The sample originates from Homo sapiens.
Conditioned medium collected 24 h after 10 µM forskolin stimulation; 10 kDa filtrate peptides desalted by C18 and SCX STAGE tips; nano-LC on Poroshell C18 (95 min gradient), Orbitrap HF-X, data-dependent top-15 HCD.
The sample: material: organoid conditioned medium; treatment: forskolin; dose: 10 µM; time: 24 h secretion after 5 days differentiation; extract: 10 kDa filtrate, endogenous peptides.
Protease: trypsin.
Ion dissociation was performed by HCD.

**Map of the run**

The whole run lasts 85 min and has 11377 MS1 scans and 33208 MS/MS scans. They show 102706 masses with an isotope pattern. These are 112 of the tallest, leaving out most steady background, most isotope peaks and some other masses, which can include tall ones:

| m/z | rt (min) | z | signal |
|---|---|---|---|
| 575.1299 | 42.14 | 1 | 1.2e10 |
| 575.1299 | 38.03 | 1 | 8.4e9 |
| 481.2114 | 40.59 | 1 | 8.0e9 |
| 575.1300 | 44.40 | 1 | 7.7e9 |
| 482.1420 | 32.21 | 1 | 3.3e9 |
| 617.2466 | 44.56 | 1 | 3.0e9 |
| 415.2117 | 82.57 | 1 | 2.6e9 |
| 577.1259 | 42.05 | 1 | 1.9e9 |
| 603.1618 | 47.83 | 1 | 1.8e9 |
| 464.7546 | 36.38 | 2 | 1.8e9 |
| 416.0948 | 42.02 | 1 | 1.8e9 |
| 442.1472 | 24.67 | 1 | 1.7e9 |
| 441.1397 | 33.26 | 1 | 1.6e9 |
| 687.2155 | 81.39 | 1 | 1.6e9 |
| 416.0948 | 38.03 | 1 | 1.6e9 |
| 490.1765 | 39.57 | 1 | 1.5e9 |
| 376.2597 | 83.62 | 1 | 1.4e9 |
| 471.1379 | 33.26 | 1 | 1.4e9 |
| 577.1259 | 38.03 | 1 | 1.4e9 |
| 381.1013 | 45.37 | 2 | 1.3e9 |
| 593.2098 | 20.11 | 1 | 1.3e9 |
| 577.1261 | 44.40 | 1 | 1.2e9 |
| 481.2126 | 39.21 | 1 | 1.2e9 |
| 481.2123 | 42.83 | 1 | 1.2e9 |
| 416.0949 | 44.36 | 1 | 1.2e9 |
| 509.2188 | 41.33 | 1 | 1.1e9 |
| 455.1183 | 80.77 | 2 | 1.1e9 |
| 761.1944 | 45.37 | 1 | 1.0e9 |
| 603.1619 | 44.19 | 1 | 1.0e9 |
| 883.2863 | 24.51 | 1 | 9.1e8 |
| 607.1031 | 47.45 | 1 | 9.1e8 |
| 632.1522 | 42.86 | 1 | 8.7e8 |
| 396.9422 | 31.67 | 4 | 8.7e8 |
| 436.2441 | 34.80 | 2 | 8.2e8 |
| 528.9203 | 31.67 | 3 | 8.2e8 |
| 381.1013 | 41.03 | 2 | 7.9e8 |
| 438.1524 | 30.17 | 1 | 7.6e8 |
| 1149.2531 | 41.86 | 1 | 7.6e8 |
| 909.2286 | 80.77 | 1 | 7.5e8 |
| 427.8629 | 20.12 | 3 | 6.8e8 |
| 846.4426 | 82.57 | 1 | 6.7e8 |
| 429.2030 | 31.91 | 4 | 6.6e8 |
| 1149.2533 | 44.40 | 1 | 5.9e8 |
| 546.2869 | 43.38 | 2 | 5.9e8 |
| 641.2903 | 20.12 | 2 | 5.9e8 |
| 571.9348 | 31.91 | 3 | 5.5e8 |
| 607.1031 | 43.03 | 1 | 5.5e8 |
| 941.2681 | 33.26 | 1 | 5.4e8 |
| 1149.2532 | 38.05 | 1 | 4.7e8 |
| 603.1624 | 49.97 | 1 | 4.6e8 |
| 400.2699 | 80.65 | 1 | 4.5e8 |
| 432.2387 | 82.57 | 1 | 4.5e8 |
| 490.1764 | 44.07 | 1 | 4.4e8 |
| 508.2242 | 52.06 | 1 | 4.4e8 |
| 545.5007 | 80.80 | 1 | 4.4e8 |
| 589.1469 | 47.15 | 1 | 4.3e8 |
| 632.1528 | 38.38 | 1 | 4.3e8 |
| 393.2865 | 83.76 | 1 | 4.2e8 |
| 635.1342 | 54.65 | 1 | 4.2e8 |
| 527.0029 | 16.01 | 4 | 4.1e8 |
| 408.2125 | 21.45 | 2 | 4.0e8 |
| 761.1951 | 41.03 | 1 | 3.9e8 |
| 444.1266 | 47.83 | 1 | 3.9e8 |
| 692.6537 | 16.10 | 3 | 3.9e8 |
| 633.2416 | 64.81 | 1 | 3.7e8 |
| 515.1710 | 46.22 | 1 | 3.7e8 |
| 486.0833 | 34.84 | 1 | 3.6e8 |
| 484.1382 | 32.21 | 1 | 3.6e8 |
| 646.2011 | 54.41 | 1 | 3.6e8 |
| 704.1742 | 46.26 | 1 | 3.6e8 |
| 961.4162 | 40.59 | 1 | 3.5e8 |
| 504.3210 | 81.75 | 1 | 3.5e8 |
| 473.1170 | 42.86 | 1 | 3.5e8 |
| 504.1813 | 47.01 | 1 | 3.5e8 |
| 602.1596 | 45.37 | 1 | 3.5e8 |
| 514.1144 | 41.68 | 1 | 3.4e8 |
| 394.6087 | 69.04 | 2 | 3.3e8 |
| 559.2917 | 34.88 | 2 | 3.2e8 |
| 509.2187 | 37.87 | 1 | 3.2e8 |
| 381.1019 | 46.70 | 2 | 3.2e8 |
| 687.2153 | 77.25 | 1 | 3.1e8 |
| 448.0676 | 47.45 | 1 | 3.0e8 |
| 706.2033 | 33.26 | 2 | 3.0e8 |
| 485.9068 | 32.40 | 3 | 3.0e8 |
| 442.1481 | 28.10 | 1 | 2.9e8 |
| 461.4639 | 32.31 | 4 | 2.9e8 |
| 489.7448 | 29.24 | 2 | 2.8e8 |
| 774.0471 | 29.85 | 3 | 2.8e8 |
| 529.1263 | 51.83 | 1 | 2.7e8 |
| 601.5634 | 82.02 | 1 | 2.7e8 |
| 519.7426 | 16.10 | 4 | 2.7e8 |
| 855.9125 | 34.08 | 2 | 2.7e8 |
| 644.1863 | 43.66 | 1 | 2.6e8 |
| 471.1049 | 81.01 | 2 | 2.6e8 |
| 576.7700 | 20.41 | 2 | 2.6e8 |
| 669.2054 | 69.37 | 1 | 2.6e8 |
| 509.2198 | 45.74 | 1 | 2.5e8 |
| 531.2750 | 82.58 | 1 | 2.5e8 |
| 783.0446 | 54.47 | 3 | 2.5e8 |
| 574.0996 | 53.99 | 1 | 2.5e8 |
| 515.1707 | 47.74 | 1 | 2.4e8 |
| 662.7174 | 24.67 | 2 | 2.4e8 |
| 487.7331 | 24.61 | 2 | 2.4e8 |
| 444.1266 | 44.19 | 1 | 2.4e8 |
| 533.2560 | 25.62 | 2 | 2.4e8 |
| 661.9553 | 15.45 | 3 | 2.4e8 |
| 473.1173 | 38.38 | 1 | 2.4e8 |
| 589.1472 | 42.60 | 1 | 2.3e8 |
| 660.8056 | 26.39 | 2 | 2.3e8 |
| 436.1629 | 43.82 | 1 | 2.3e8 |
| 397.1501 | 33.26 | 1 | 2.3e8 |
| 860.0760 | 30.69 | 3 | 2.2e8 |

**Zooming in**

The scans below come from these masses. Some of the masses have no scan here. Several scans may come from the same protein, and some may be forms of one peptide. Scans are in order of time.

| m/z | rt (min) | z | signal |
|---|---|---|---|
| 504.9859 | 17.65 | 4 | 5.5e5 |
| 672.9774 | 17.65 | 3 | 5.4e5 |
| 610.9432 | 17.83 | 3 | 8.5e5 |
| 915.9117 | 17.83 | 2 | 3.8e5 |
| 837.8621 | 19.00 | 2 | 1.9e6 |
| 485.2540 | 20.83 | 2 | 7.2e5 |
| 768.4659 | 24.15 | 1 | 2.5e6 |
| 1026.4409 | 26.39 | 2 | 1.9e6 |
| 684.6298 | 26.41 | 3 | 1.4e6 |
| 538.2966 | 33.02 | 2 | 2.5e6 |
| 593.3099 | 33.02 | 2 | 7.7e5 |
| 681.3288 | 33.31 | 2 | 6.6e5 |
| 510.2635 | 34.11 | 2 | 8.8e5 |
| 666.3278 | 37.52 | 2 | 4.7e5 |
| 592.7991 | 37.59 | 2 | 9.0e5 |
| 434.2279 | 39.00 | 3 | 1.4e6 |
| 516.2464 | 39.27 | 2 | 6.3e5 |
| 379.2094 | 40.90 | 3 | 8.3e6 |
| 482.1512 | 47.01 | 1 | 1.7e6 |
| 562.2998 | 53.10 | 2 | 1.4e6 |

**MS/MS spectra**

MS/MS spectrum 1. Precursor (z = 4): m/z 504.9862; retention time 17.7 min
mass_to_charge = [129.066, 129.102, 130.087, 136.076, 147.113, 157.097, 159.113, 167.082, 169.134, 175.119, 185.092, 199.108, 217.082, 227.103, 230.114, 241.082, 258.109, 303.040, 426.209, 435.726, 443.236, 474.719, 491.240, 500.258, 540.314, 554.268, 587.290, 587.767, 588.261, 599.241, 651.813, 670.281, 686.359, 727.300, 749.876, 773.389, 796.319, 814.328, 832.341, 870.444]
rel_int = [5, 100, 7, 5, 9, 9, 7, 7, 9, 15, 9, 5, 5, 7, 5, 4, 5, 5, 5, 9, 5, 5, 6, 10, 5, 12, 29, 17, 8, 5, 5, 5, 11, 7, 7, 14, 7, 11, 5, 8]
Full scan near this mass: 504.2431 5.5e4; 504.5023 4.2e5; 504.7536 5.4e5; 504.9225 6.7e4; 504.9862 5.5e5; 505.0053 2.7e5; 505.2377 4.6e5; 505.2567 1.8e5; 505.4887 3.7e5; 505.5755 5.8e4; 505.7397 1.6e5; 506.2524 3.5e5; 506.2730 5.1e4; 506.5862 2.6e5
Candidate peptides:
1. EEDRSAGSVESPSVSSTHR	90%
From: Insulin-like growth factor-binding protein 3 (IGFBP3, P17936)
What each peak is: 587.290: y(5) | 175.119: y(1) | 773.389: y(7) | 814.328: b(8)-H2O | 686.359: y(6) | 500.258: y(4) | 435.726: y(8)(2+) | 870.444: y(8) | 727.300: b(7)-H2O | 599.241: b(5)-H2O | 670.281: b(6)-H2O | 832.341: b(8) | 241.082: b(2)-H2O

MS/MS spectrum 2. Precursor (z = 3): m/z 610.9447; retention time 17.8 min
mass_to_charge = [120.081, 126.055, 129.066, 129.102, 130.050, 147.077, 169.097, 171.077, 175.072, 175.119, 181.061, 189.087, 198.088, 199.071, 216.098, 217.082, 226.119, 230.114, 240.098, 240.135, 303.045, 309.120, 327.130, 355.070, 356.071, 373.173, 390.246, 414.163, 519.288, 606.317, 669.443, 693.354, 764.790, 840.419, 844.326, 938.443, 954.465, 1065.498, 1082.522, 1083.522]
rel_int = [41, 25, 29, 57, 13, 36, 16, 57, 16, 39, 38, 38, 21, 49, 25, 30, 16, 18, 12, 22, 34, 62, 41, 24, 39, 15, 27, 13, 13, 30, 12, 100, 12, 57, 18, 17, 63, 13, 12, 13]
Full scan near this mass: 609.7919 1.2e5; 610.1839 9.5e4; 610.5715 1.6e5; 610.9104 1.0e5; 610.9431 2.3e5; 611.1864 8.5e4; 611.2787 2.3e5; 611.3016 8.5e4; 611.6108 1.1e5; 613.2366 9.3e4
Candidate peptides:
1. ESQSTDTQNFSSESKR	99%
From: Insulin-like growth factor-binding protein 3 (IGFBP3, P17936)
What each peak is: 693.354: y(6) | 954.465: y(8) | 840.419: y(7) | 199.071: b(2)-H2O | 120.081: F immonium | 327.130: b(3)-H2O | 175.119: y(1) | 189.087: a(2) | 147.077: internal-SS-CO | 217.082: b(2) | 606.317: y(5) | 390.246: y(3) | 216.098: internal-SQ | 198.088: internal-SQ-H2O | 230.114: internal-TQ | 175.072: internal-SS | 414.163: b(4)-H2O | 519.288: y(4) | 1065.498: y(9)-NH3 | 1083.522: y(9) 13C | 1082.522: y(9)

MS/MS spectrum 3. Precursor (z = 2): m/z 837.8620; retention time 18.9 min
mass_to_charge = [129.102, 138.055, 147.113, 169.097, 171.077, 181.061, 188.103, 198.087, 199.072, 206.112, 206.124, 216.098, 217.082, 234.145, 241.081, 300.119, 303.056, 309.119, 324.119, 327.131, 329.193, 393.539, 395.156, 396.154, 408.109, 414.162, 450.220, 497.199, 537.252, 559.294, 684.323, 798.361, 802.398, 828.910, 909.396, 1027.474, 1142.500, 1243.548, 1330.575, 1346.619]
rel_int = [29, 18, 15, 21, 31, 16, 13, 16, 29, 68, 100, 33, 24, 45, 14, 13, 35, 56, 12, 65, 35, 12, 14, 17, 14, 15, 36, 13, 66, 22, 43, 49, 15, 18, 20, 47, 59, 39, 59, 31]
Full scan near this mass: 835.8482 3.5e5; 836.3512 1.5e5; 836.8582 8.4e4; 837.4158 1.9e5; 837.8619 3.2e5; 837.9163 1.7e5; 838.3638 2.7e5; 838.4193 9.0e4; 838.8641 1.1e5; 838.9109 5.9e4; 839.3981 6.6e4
Against scan 2, the neutral mass is about 156.10 Da lighter. Recurring here: scan 2's b(2). Shifted by that mass: scan 2's y(3) to 234.145 (y(2) here), y(5) to 450.220 (y(4) here), y(6) to 537.252 (y(5) here), y(7) to 684.323 (y(6) here), y(8) to 798.361 (y(7) here).
Candidate peptides:
1. ESQSTDTQNFSSESK	99%
From: Insulin-like growth factor-binding protein 3 (IGFBP3, P17936)
What each peak is: 537.252: y(5) | 327.131: b(3)-H2O | 1142.500: y(10) | 1330.575: y(12) | 798.361: y(7) | 1027.474: y(9) | 234.145: y(2) | 684.323: y(6) | 1243.548: y(11) | 450.220: y(4) | 216.098: internal-SQ | 199.072: b(2)-H2O | 129.102: y(1)-H2O | 217.082: b(2) | 909.396: y(8)-NH3 | 198.087: internal-SQ-H2O | 414.162: b(4)-H2O | 147.113: y(1) | 188.103: internal-SQ-CO

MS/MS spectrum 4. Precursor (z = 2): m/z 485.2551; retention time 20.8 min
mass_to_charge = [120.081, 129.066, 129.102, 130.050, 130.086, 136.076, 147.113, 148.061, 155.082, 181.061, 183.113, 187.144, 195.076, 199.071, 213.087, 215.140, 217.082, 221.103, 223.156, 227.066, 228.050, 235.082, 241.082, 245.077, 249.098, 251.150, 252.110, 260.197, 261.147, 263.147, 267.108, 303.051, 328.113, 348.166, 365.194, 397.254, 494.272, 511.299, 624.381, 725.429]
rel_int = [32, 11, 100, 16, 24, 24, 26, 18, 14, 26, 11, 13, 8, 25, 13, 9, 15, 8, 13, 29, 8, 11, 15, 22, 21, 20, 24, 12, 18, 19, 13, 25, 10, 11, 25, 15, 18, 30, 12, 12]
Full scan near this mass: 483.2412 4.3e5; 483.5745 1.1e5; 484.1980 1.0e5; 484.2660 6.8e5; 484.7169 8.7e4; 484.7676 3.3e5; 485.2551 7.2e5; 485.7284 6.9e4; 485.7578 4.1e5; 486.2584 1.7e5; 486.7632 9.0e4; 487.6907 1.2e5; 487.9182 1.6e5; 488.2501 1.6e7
Candidate peptides:
1. EDTLNHLK	99%
From: Insulin-like growth factor-binding protein 3 (IGFBP3, P17936)
What each peak is: 129.102: y(1)-H2O | 511.299: y(4) | 227.066: b(2)-H2O | 147.113: y(1) | 365.194: internal-LNH | 130.086: y(1)-NH3 | 245.077: b(2) | 494.272: y(4)-NH3 | 217.082: a(2) | 397.254: y(3) | 260.197: y(2) | 624.381: y(5) | 725.429: y(6) | 328.113: b(3)-H2O

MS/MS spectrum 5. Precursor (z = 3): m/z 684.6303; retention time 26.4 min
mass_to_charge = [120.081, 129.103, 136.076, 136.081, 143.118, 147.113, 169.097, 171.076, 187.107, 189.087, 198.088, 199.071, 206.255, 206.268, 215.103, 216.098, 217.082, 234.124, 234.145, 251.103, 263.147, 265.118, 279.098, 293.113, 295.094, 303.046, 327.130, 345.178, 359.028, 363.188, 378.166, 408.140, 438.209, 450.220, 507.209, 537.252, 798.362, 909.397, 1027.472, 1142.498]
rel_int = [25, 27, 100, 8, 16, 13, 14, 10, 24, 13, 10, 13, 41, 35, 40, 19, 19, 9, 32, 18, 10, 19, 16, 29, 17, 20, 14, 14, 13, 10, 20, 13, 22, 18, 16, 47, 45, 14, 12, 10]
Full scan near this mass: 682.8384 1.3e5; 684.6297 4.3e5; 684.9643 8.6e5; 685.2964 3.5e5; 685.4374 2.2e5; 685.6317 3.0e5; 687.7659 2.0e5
Compared with scan 3, this peptide measures about 377.16 Da heavier. Recurring here: that scan's y(1), y(2), y(4), y(5), y(7), y(9) and y(10).
Candidate peptides:
1. VDYESQSTDTQNFSSESK	99%
From: Insulin-like growth factor-binding protein 3 (IGFBP3, P17936)
What each peak is: 136.076: Y immonium | 537.252: y(5) | 798.362: y(7) | 215.103: b(2) | 234.145: y(2) | 293.113: internal-YE | 129.103: y(1)-H2O | 120.081: F immonium | 187.107: a(2) | 378.166: b(3) | 217.082: internal-ES | 216.098: internal-SQ | 265.118: internal-YE-CO | 251.103: internal-DY-CO | 450.220: y(4) | 279.098: internal-DY | 507.209: b(4) | 909.397: y(8)-NH3 | 345.178: y(3)-H2O | 189.087: internal-ST | 147.113: y(1) | 199.071: internal-ES-H2O | 408.140: internal-DYE | 1027.472: y(9) | 1142.498: y(10) | 198.088: internal-SQ-H2O | 171.076: internal-ST-H2O | 363.188: y(3)

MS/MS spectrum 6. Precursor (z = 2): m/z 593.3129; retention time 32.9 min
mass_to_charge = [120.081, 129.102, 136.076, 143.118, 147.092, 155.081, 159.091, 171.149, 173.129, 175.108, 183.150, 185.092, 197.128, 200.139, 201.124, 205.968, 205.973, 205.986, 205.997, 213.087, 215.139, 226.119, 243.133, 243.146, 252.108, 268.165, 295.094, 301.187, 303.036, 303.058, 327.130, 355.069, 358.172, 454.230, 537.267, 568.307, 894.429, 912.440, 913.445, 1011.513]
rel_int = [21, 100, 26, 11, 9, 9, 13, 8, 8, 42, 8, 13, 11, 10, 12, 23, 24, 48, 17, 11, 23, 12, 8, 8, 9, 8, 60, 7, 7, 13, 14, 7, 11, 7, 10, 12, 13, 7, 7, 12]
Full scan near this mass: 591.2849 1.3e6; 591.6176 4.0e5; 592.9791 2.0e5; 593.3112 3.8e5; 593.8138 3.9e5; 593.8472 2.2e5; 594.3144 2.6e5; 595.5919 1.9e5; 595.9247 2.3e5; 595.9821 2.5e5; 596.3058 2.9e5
Candidate peptides:
1. NKDPLNETVVG	99%
From: Myosin-2 (MYH2, Q9UKX2) (or a close relative)
What each peak is: 175.108: y(2) | 894.429: b(8)-H2O | 568.307: b(5) | 1011.513: b(9) | 226.119: b(2)-NH3 | 358.172: b(3) | 243.146: b(2) | 913.445: b(8) 13C | 912.440: b(8)

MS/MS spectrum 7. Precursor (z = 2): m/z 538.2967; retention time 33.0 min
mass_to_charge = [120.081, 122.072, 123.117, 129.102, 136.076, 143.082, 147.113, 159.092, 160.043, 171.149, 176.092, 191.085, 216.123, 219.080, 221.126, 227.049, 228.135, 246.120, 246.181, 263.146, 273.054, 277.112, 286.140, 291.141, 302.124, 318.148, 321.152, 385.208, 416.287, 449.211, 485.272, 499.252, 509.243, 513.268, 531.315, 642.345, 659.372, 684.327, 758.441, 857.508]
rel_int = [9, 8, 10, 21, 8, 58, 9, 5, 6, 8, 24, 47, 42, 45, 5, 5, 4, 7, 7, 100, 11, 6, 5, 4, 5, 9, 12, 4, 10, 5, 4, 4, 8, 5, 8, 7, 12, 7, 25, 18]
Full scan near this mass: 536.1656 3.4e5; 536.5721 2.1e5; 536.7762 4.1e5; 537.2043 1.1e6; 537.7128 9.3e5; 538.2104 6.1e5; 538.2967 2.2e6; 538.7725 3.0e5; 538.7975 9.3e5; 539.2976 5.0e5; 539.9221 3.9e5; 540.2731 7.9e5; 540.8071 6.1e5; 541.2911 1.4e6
Candidate peptides:
1. SMVVQDGIVK	99%
From: Peroxiredoxin-5, mitochondrial (PRDX5, P30044)
What each peak is: 191.085: a(2) | 219.080: b(2) | 758.441: y(7) | 129.102: y(1)-H2O | 857.508: y(8) | 659.372: y(6) | 416.287: y(4) | 318.148: b(3) | 147.113: y(1) | 531.315: y(5) | 246.181: y(2) | 642.345: y(6)-NH3 | 286.140: internal-DGI | 385.208: internal-DGIV

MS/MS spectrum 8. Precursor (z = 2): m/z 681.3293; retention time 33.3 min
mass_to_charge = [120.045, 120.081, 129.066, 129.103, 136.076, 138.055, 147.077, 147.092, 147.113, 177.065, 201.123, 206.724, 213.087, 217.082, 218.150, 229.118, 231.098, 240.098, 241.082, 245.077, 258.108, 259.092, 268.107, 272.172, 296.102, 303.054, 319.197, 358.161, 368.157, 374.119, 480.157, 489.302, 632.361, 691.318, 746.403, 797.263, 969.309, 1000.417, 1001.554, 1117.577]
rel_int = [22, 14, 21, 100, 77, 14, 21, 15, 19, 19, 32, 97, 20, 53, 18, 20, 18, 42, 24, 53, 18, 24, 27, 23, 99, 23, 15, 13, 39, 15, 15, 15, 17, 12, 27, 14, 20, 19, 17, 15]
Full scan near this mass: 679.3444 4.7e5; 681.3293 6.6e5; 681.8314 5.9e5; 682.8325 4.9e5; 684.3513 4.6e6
Candidate peptides:
1. DEEEINAELTAK	99%
From: Myosin-2 (MYH2, Q9UKX2) (or a close relative)
What each peak is: 129.103: y(1)-H2O | 245.077: b(2) | 217.082: a(2) | 201.123: y(2)-NH3 | 746.403: y(7) | 147.113: y(1) | 218.150: y(2) | 632.361: y(6) | 1117.577: y(10) | 319.197: y(3) | 374.119: b(3)

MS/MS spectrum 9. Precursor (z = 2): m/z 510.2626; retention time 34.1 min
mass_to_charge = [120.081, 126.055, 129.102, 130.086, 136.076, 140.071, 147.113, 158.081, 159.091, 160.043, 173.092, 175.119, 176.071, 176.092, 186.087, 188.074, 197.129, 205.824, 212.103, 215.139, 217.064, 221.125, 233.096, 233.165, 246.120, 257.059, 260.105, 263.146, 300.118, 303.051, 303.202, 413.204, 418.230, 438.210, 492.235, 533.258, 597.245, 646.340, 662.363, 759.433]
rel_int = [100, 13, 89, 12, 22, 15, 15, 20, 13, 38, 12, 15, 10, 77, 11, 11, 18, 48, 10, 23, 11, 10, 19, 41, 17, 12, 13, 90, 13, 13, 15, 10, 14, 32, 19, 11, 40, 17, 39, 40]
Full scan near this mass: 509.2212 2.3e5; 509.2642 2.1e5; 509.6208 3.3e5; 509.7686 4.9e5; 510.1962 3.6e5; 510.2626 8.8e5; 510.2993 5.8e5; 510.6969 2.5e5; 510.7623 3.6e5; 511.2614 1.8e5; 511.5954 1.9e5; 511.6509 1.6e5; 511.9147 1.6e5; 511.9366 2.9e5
Candidate peptides:
1. ELDPNLYR	45%
From: Myosin-14 (MYH14, Q7Z406) (or a close relative), if the peptide is right
What each peak is: 662.363: y(5) | 215.139: a(2) | 136.076: Y immonium | 175.119: y(1)

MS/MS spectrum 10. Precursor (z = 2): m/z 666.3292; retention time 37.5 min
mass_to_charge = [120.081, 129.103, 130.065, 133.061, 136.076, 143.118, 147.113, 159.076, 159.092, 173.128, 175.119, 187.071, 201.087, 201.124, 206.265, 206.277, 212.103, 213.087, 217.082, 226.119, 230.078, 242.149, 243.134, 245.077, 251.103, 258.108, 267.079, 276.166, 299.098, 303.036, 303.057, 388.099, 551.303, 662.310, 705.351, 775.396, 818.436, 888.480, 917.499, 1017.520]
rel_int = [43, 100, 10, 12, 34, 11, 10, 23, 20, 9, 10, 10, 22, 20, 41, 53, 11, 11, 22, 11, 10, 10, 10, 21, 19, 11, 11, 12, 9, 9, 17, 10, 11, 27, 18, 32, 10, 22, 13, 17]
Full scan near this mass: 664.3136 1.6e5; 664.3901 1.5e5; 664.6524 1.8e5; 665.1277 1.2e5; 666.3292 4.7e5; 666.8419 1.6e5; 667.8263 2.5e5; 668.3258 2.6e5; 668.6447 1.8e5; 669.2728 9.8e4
Candidate peptides:
1. DAQELLQEETR	99%
From: Myosin-14 (MYH14, Q7Z406)
What each peak is: 775.396: y(6) | 662.310: y(5) | 159.076: a(2) | 888.480: y(7) | 1017.520: y(8) | 276.166: y(2) | 187.071: b(2) | 175.119: y(1)

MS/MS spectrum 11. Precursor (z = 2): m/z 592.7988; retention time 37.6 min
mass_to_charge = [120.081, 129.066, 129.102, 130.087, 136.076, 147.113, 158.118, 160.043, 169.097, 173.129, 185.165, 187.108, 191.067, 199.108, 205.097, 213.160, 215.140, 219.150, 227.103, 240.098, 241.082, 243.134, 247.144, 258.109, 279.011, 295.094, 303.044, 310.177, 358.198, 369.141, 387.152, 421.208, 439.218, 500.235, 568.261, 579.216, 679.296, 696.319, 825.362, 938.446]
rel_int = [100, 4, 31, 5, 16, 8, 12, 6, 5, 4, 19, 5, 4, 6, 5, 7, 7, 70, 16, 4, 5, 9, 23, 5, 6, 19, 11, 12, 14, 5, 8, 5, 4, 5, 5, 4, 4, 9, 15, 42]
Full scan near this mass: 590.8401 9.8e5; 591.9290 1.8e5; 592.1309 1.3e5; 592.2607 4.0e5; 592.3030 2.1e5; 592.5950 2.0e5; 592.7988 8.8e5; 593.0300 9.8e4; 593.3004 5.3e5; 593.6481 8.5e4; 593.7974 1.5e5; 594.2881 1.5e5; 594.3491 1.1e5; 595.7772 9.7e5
Candidate peptides:
1. FVLEQEEYK	99%
From: Myosin-2 (MYH2, Q9UKX2) (or a close relative)
What each peak is: 120.081: F immonium | 219.150: a(2) | 938.446: y(7) | 129.102: y(1)-H2O | 247.144: b(2) | 185.165: internal-VL-CO | 136.076: Y immonium | 825.362: y(6) | 310.177: y(2) | 243.134: internal-LE | 696.319: y(5) | 147.113: y(1) | 387.152: internal-EQE | 215.140: internal-LE-CO | 213.160: internal-VL | 421.208: y(3)-H2O | 369.141: internal-EQE-H2O | 568.261: y(4) | 258.109: internal-EQ | 500.235: internal-LEQE | 130.087: y(1)-NH3 | 240.098: internal-EQ-H2O | 439.218: y(3) | 679.296: y(5)-NH3

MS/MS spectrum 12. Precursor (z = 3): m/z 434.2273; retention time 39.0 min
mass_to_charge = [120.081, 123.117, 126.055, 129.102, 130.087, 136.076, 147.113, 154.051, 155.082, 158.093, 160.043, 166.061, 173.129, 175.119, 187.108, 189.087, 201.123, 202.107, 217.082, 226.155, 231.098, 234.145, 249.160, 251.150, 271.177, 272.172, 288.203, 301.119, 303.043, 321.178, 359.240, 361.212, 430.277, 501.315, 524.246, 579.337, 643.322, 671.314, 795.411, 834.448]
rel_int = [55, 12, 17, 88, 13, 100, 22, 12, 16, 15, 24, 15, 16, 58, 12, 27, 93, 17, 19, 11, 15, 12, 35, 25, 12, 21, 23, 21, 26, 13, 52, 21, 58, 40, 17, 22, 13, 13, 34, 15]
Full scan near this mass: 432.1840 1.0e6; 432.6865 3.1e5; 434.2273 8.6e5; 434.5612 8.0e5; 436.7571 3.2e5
Candidate peptides:
1. SELHGFEAAALR	99%
From: Myosin-14 (MYH14, Q7Z406)
What each peak is: 430.277: y(4) | 175.119: y(1) | 120.081: F immonium | 359.240: y(3) | 501.315: y(5) | 189.087: a(2) | 288.203: y(2) | 217.082: b(2) | 524.246: b(5) | 158.093: y(1)-NH3 | 834.448: y(8) | 643.322: a(6) | 671.314: b(6) | 271.177: y(2)-NH3

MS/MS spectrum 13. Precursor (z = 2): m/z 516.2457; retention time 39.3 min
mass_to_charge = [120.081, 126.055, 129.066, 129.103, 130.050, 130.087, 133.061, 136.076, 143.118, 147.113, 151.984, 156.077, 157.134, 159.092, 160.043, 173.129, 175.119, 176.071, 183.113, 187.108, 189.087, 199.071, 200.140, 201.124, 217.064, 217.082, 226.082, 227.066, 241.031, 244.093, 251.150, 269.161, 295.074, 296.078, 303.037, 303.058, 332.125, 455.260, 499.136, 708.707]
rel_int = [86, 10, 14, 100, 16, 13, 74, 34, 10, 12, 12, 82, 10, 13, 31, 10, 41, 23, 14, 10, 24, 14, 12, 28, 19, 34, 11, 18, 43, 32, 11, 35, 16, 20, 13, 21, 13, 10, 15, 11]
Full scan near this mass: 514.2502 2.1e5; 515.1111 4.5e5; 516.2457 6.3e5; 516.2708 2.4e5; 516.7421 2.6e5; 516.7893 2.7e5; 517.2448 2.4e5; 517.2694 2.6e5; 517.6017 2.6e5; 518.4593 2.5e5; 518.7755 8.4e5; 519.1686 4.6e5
Candidate peptides:
1. DQADFSVLH	98%
From: Myosin-14 (MYH14, Q7Z406)
What each peak is: 120.081: F immonium | 156.077: y(1) | 269.161: y(2) | 244.093: b(2) | 227.066: b(2)-NH3 | 251.150: y(2)-H2O | 226.082: b(2)-H2O | 455.260: y(4)

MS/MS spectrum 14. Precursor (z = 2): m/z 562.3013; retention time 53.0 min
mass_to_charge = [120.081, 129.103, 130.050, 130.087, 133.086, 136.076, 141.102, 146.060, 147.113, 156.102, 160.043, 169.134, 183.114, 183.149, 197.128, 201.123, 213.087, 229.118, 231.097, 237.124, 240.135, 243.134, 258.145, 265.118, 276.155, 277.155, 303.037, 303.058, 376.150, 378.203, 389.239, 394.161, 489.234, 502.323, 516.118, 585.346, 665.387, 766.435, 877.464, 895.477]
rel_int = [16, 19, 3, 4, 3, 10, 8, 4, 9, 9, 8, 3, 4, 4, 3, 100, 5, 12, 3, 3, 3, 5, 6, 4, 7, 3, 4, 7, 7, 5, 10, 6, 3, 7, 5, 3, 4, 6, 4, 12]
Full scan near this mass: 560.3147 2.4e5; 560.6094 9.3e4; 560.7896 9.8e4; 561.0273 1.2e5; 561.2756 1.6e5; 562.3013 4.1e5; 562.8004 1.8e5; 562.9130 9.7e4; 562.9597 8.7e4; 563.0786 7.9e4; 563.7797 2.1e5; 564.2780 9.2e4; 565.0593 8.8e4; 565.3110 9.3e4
Candidate peptides:
1. DIETYLLEK	99%
From: Myosin-2 (MYH2, Q9UKX2) (or a close relative)
What each peak is: 201.123: a(2) | 129.103: y(1)-H2O | 229.118: b(2) | 895.477: y(7) | 389.239: y(3) | 136.076: Y immonium | 147.113: y(1) | 376.150: internal-ETY-H2O | 276.155: y(2) | 502.323: y(4) | 766.435: y(6) | 394.161: internal-ETY | 258.145: y(2)-H2O | 378.203: internal-TYL | 213.087: internal-ET-H2O | 243.134: internal-IE | 877.464: y(7)-H2O | 130.087: y(1)-NH3 | 265.118: internal-TY | 665.387: y(5) | 231.097: internal-ET | 237.124: internal-TY-CO | 277.155: internal-YL

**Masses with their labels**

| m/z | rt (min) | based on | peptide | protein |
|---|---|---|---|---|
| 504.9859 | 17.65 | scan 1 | EEDRSAGSVESPSVSSTHR | IGFBP3 |
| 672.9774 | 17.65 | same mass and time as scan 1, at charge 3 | EEDRSAGSVESPSVSSTHR | IGFBP3 |
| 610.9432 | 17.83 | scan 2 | ESQSTDTQNFSSESKR | IGFBP3 |
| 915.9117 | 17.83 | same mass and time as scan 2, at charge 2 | ESQSTDTQNFSSESKR | IGFBP3 |
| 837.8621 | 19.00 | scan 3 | ESQSTDTQNFSSESK | IGFBP3 |
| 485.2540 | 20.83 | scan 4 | EDTLNHLK | IGFBP3 |
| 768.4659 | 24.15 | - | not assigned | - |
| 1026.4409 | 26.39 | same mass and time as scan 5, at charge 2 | VDYESQSTDTQNFSSESK | IGFBP3 |
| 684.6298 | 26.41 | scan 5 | VDYESQSTDTQNFSSESK | IGFBP3 |
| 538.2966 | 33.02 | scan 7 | SMVVQDGIVK | PRDX5 |
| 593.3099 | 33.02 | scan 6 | NKDPLNETVVG | MYH2 (or a close relative) |
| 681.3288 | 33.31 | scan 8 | DEEEINAELTAK | MYH2 (or a close relative) |
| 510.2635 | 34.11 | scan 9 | ELDPNLYR (only a guess) | MYH14 (or a close relative), if the peptide is right |
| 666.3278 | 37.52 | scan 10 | DAQELLQEETR | MYH14 |
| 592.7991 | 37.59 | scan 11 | FVLEQEEYK | MYH2 (or a close relative) |
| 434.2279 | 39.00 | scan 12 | SELHGFEAAALR | MYH14 |
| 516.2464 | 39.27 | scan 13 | DQADFSVLH | MYH14 |
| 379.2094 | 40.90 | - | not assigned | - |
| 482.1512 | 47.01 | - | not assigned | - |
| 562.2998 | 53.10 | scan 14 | DIETYLLEK | MYH2 (or a close relative) |

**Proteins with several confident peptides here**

- Scans 1, 2, 3, 4 and 5: 5 peptides of Insulin-like growth factor-binding protein 3 (IGFBP3, P17936). These scans cover residues 141-159, 188-206 and 218-225 of its 291 residues.
- Scans 6, 8, 11 and 14: 4 peptides of Myosin-2 (MYH2, Q9UKX2). These scans cover residues 265-273, 497-505, 600-610 and 934-945 of its 1941 residues. Each could also come from a close relative.
- Scans 10, 12 and 13: 3 peptides of Myosin-14 (MYH14, Q7Z406). These scans cover residues 60-71, 590-598 and 1336-1346 of its 1995 residues. Scan 9 may belong here too.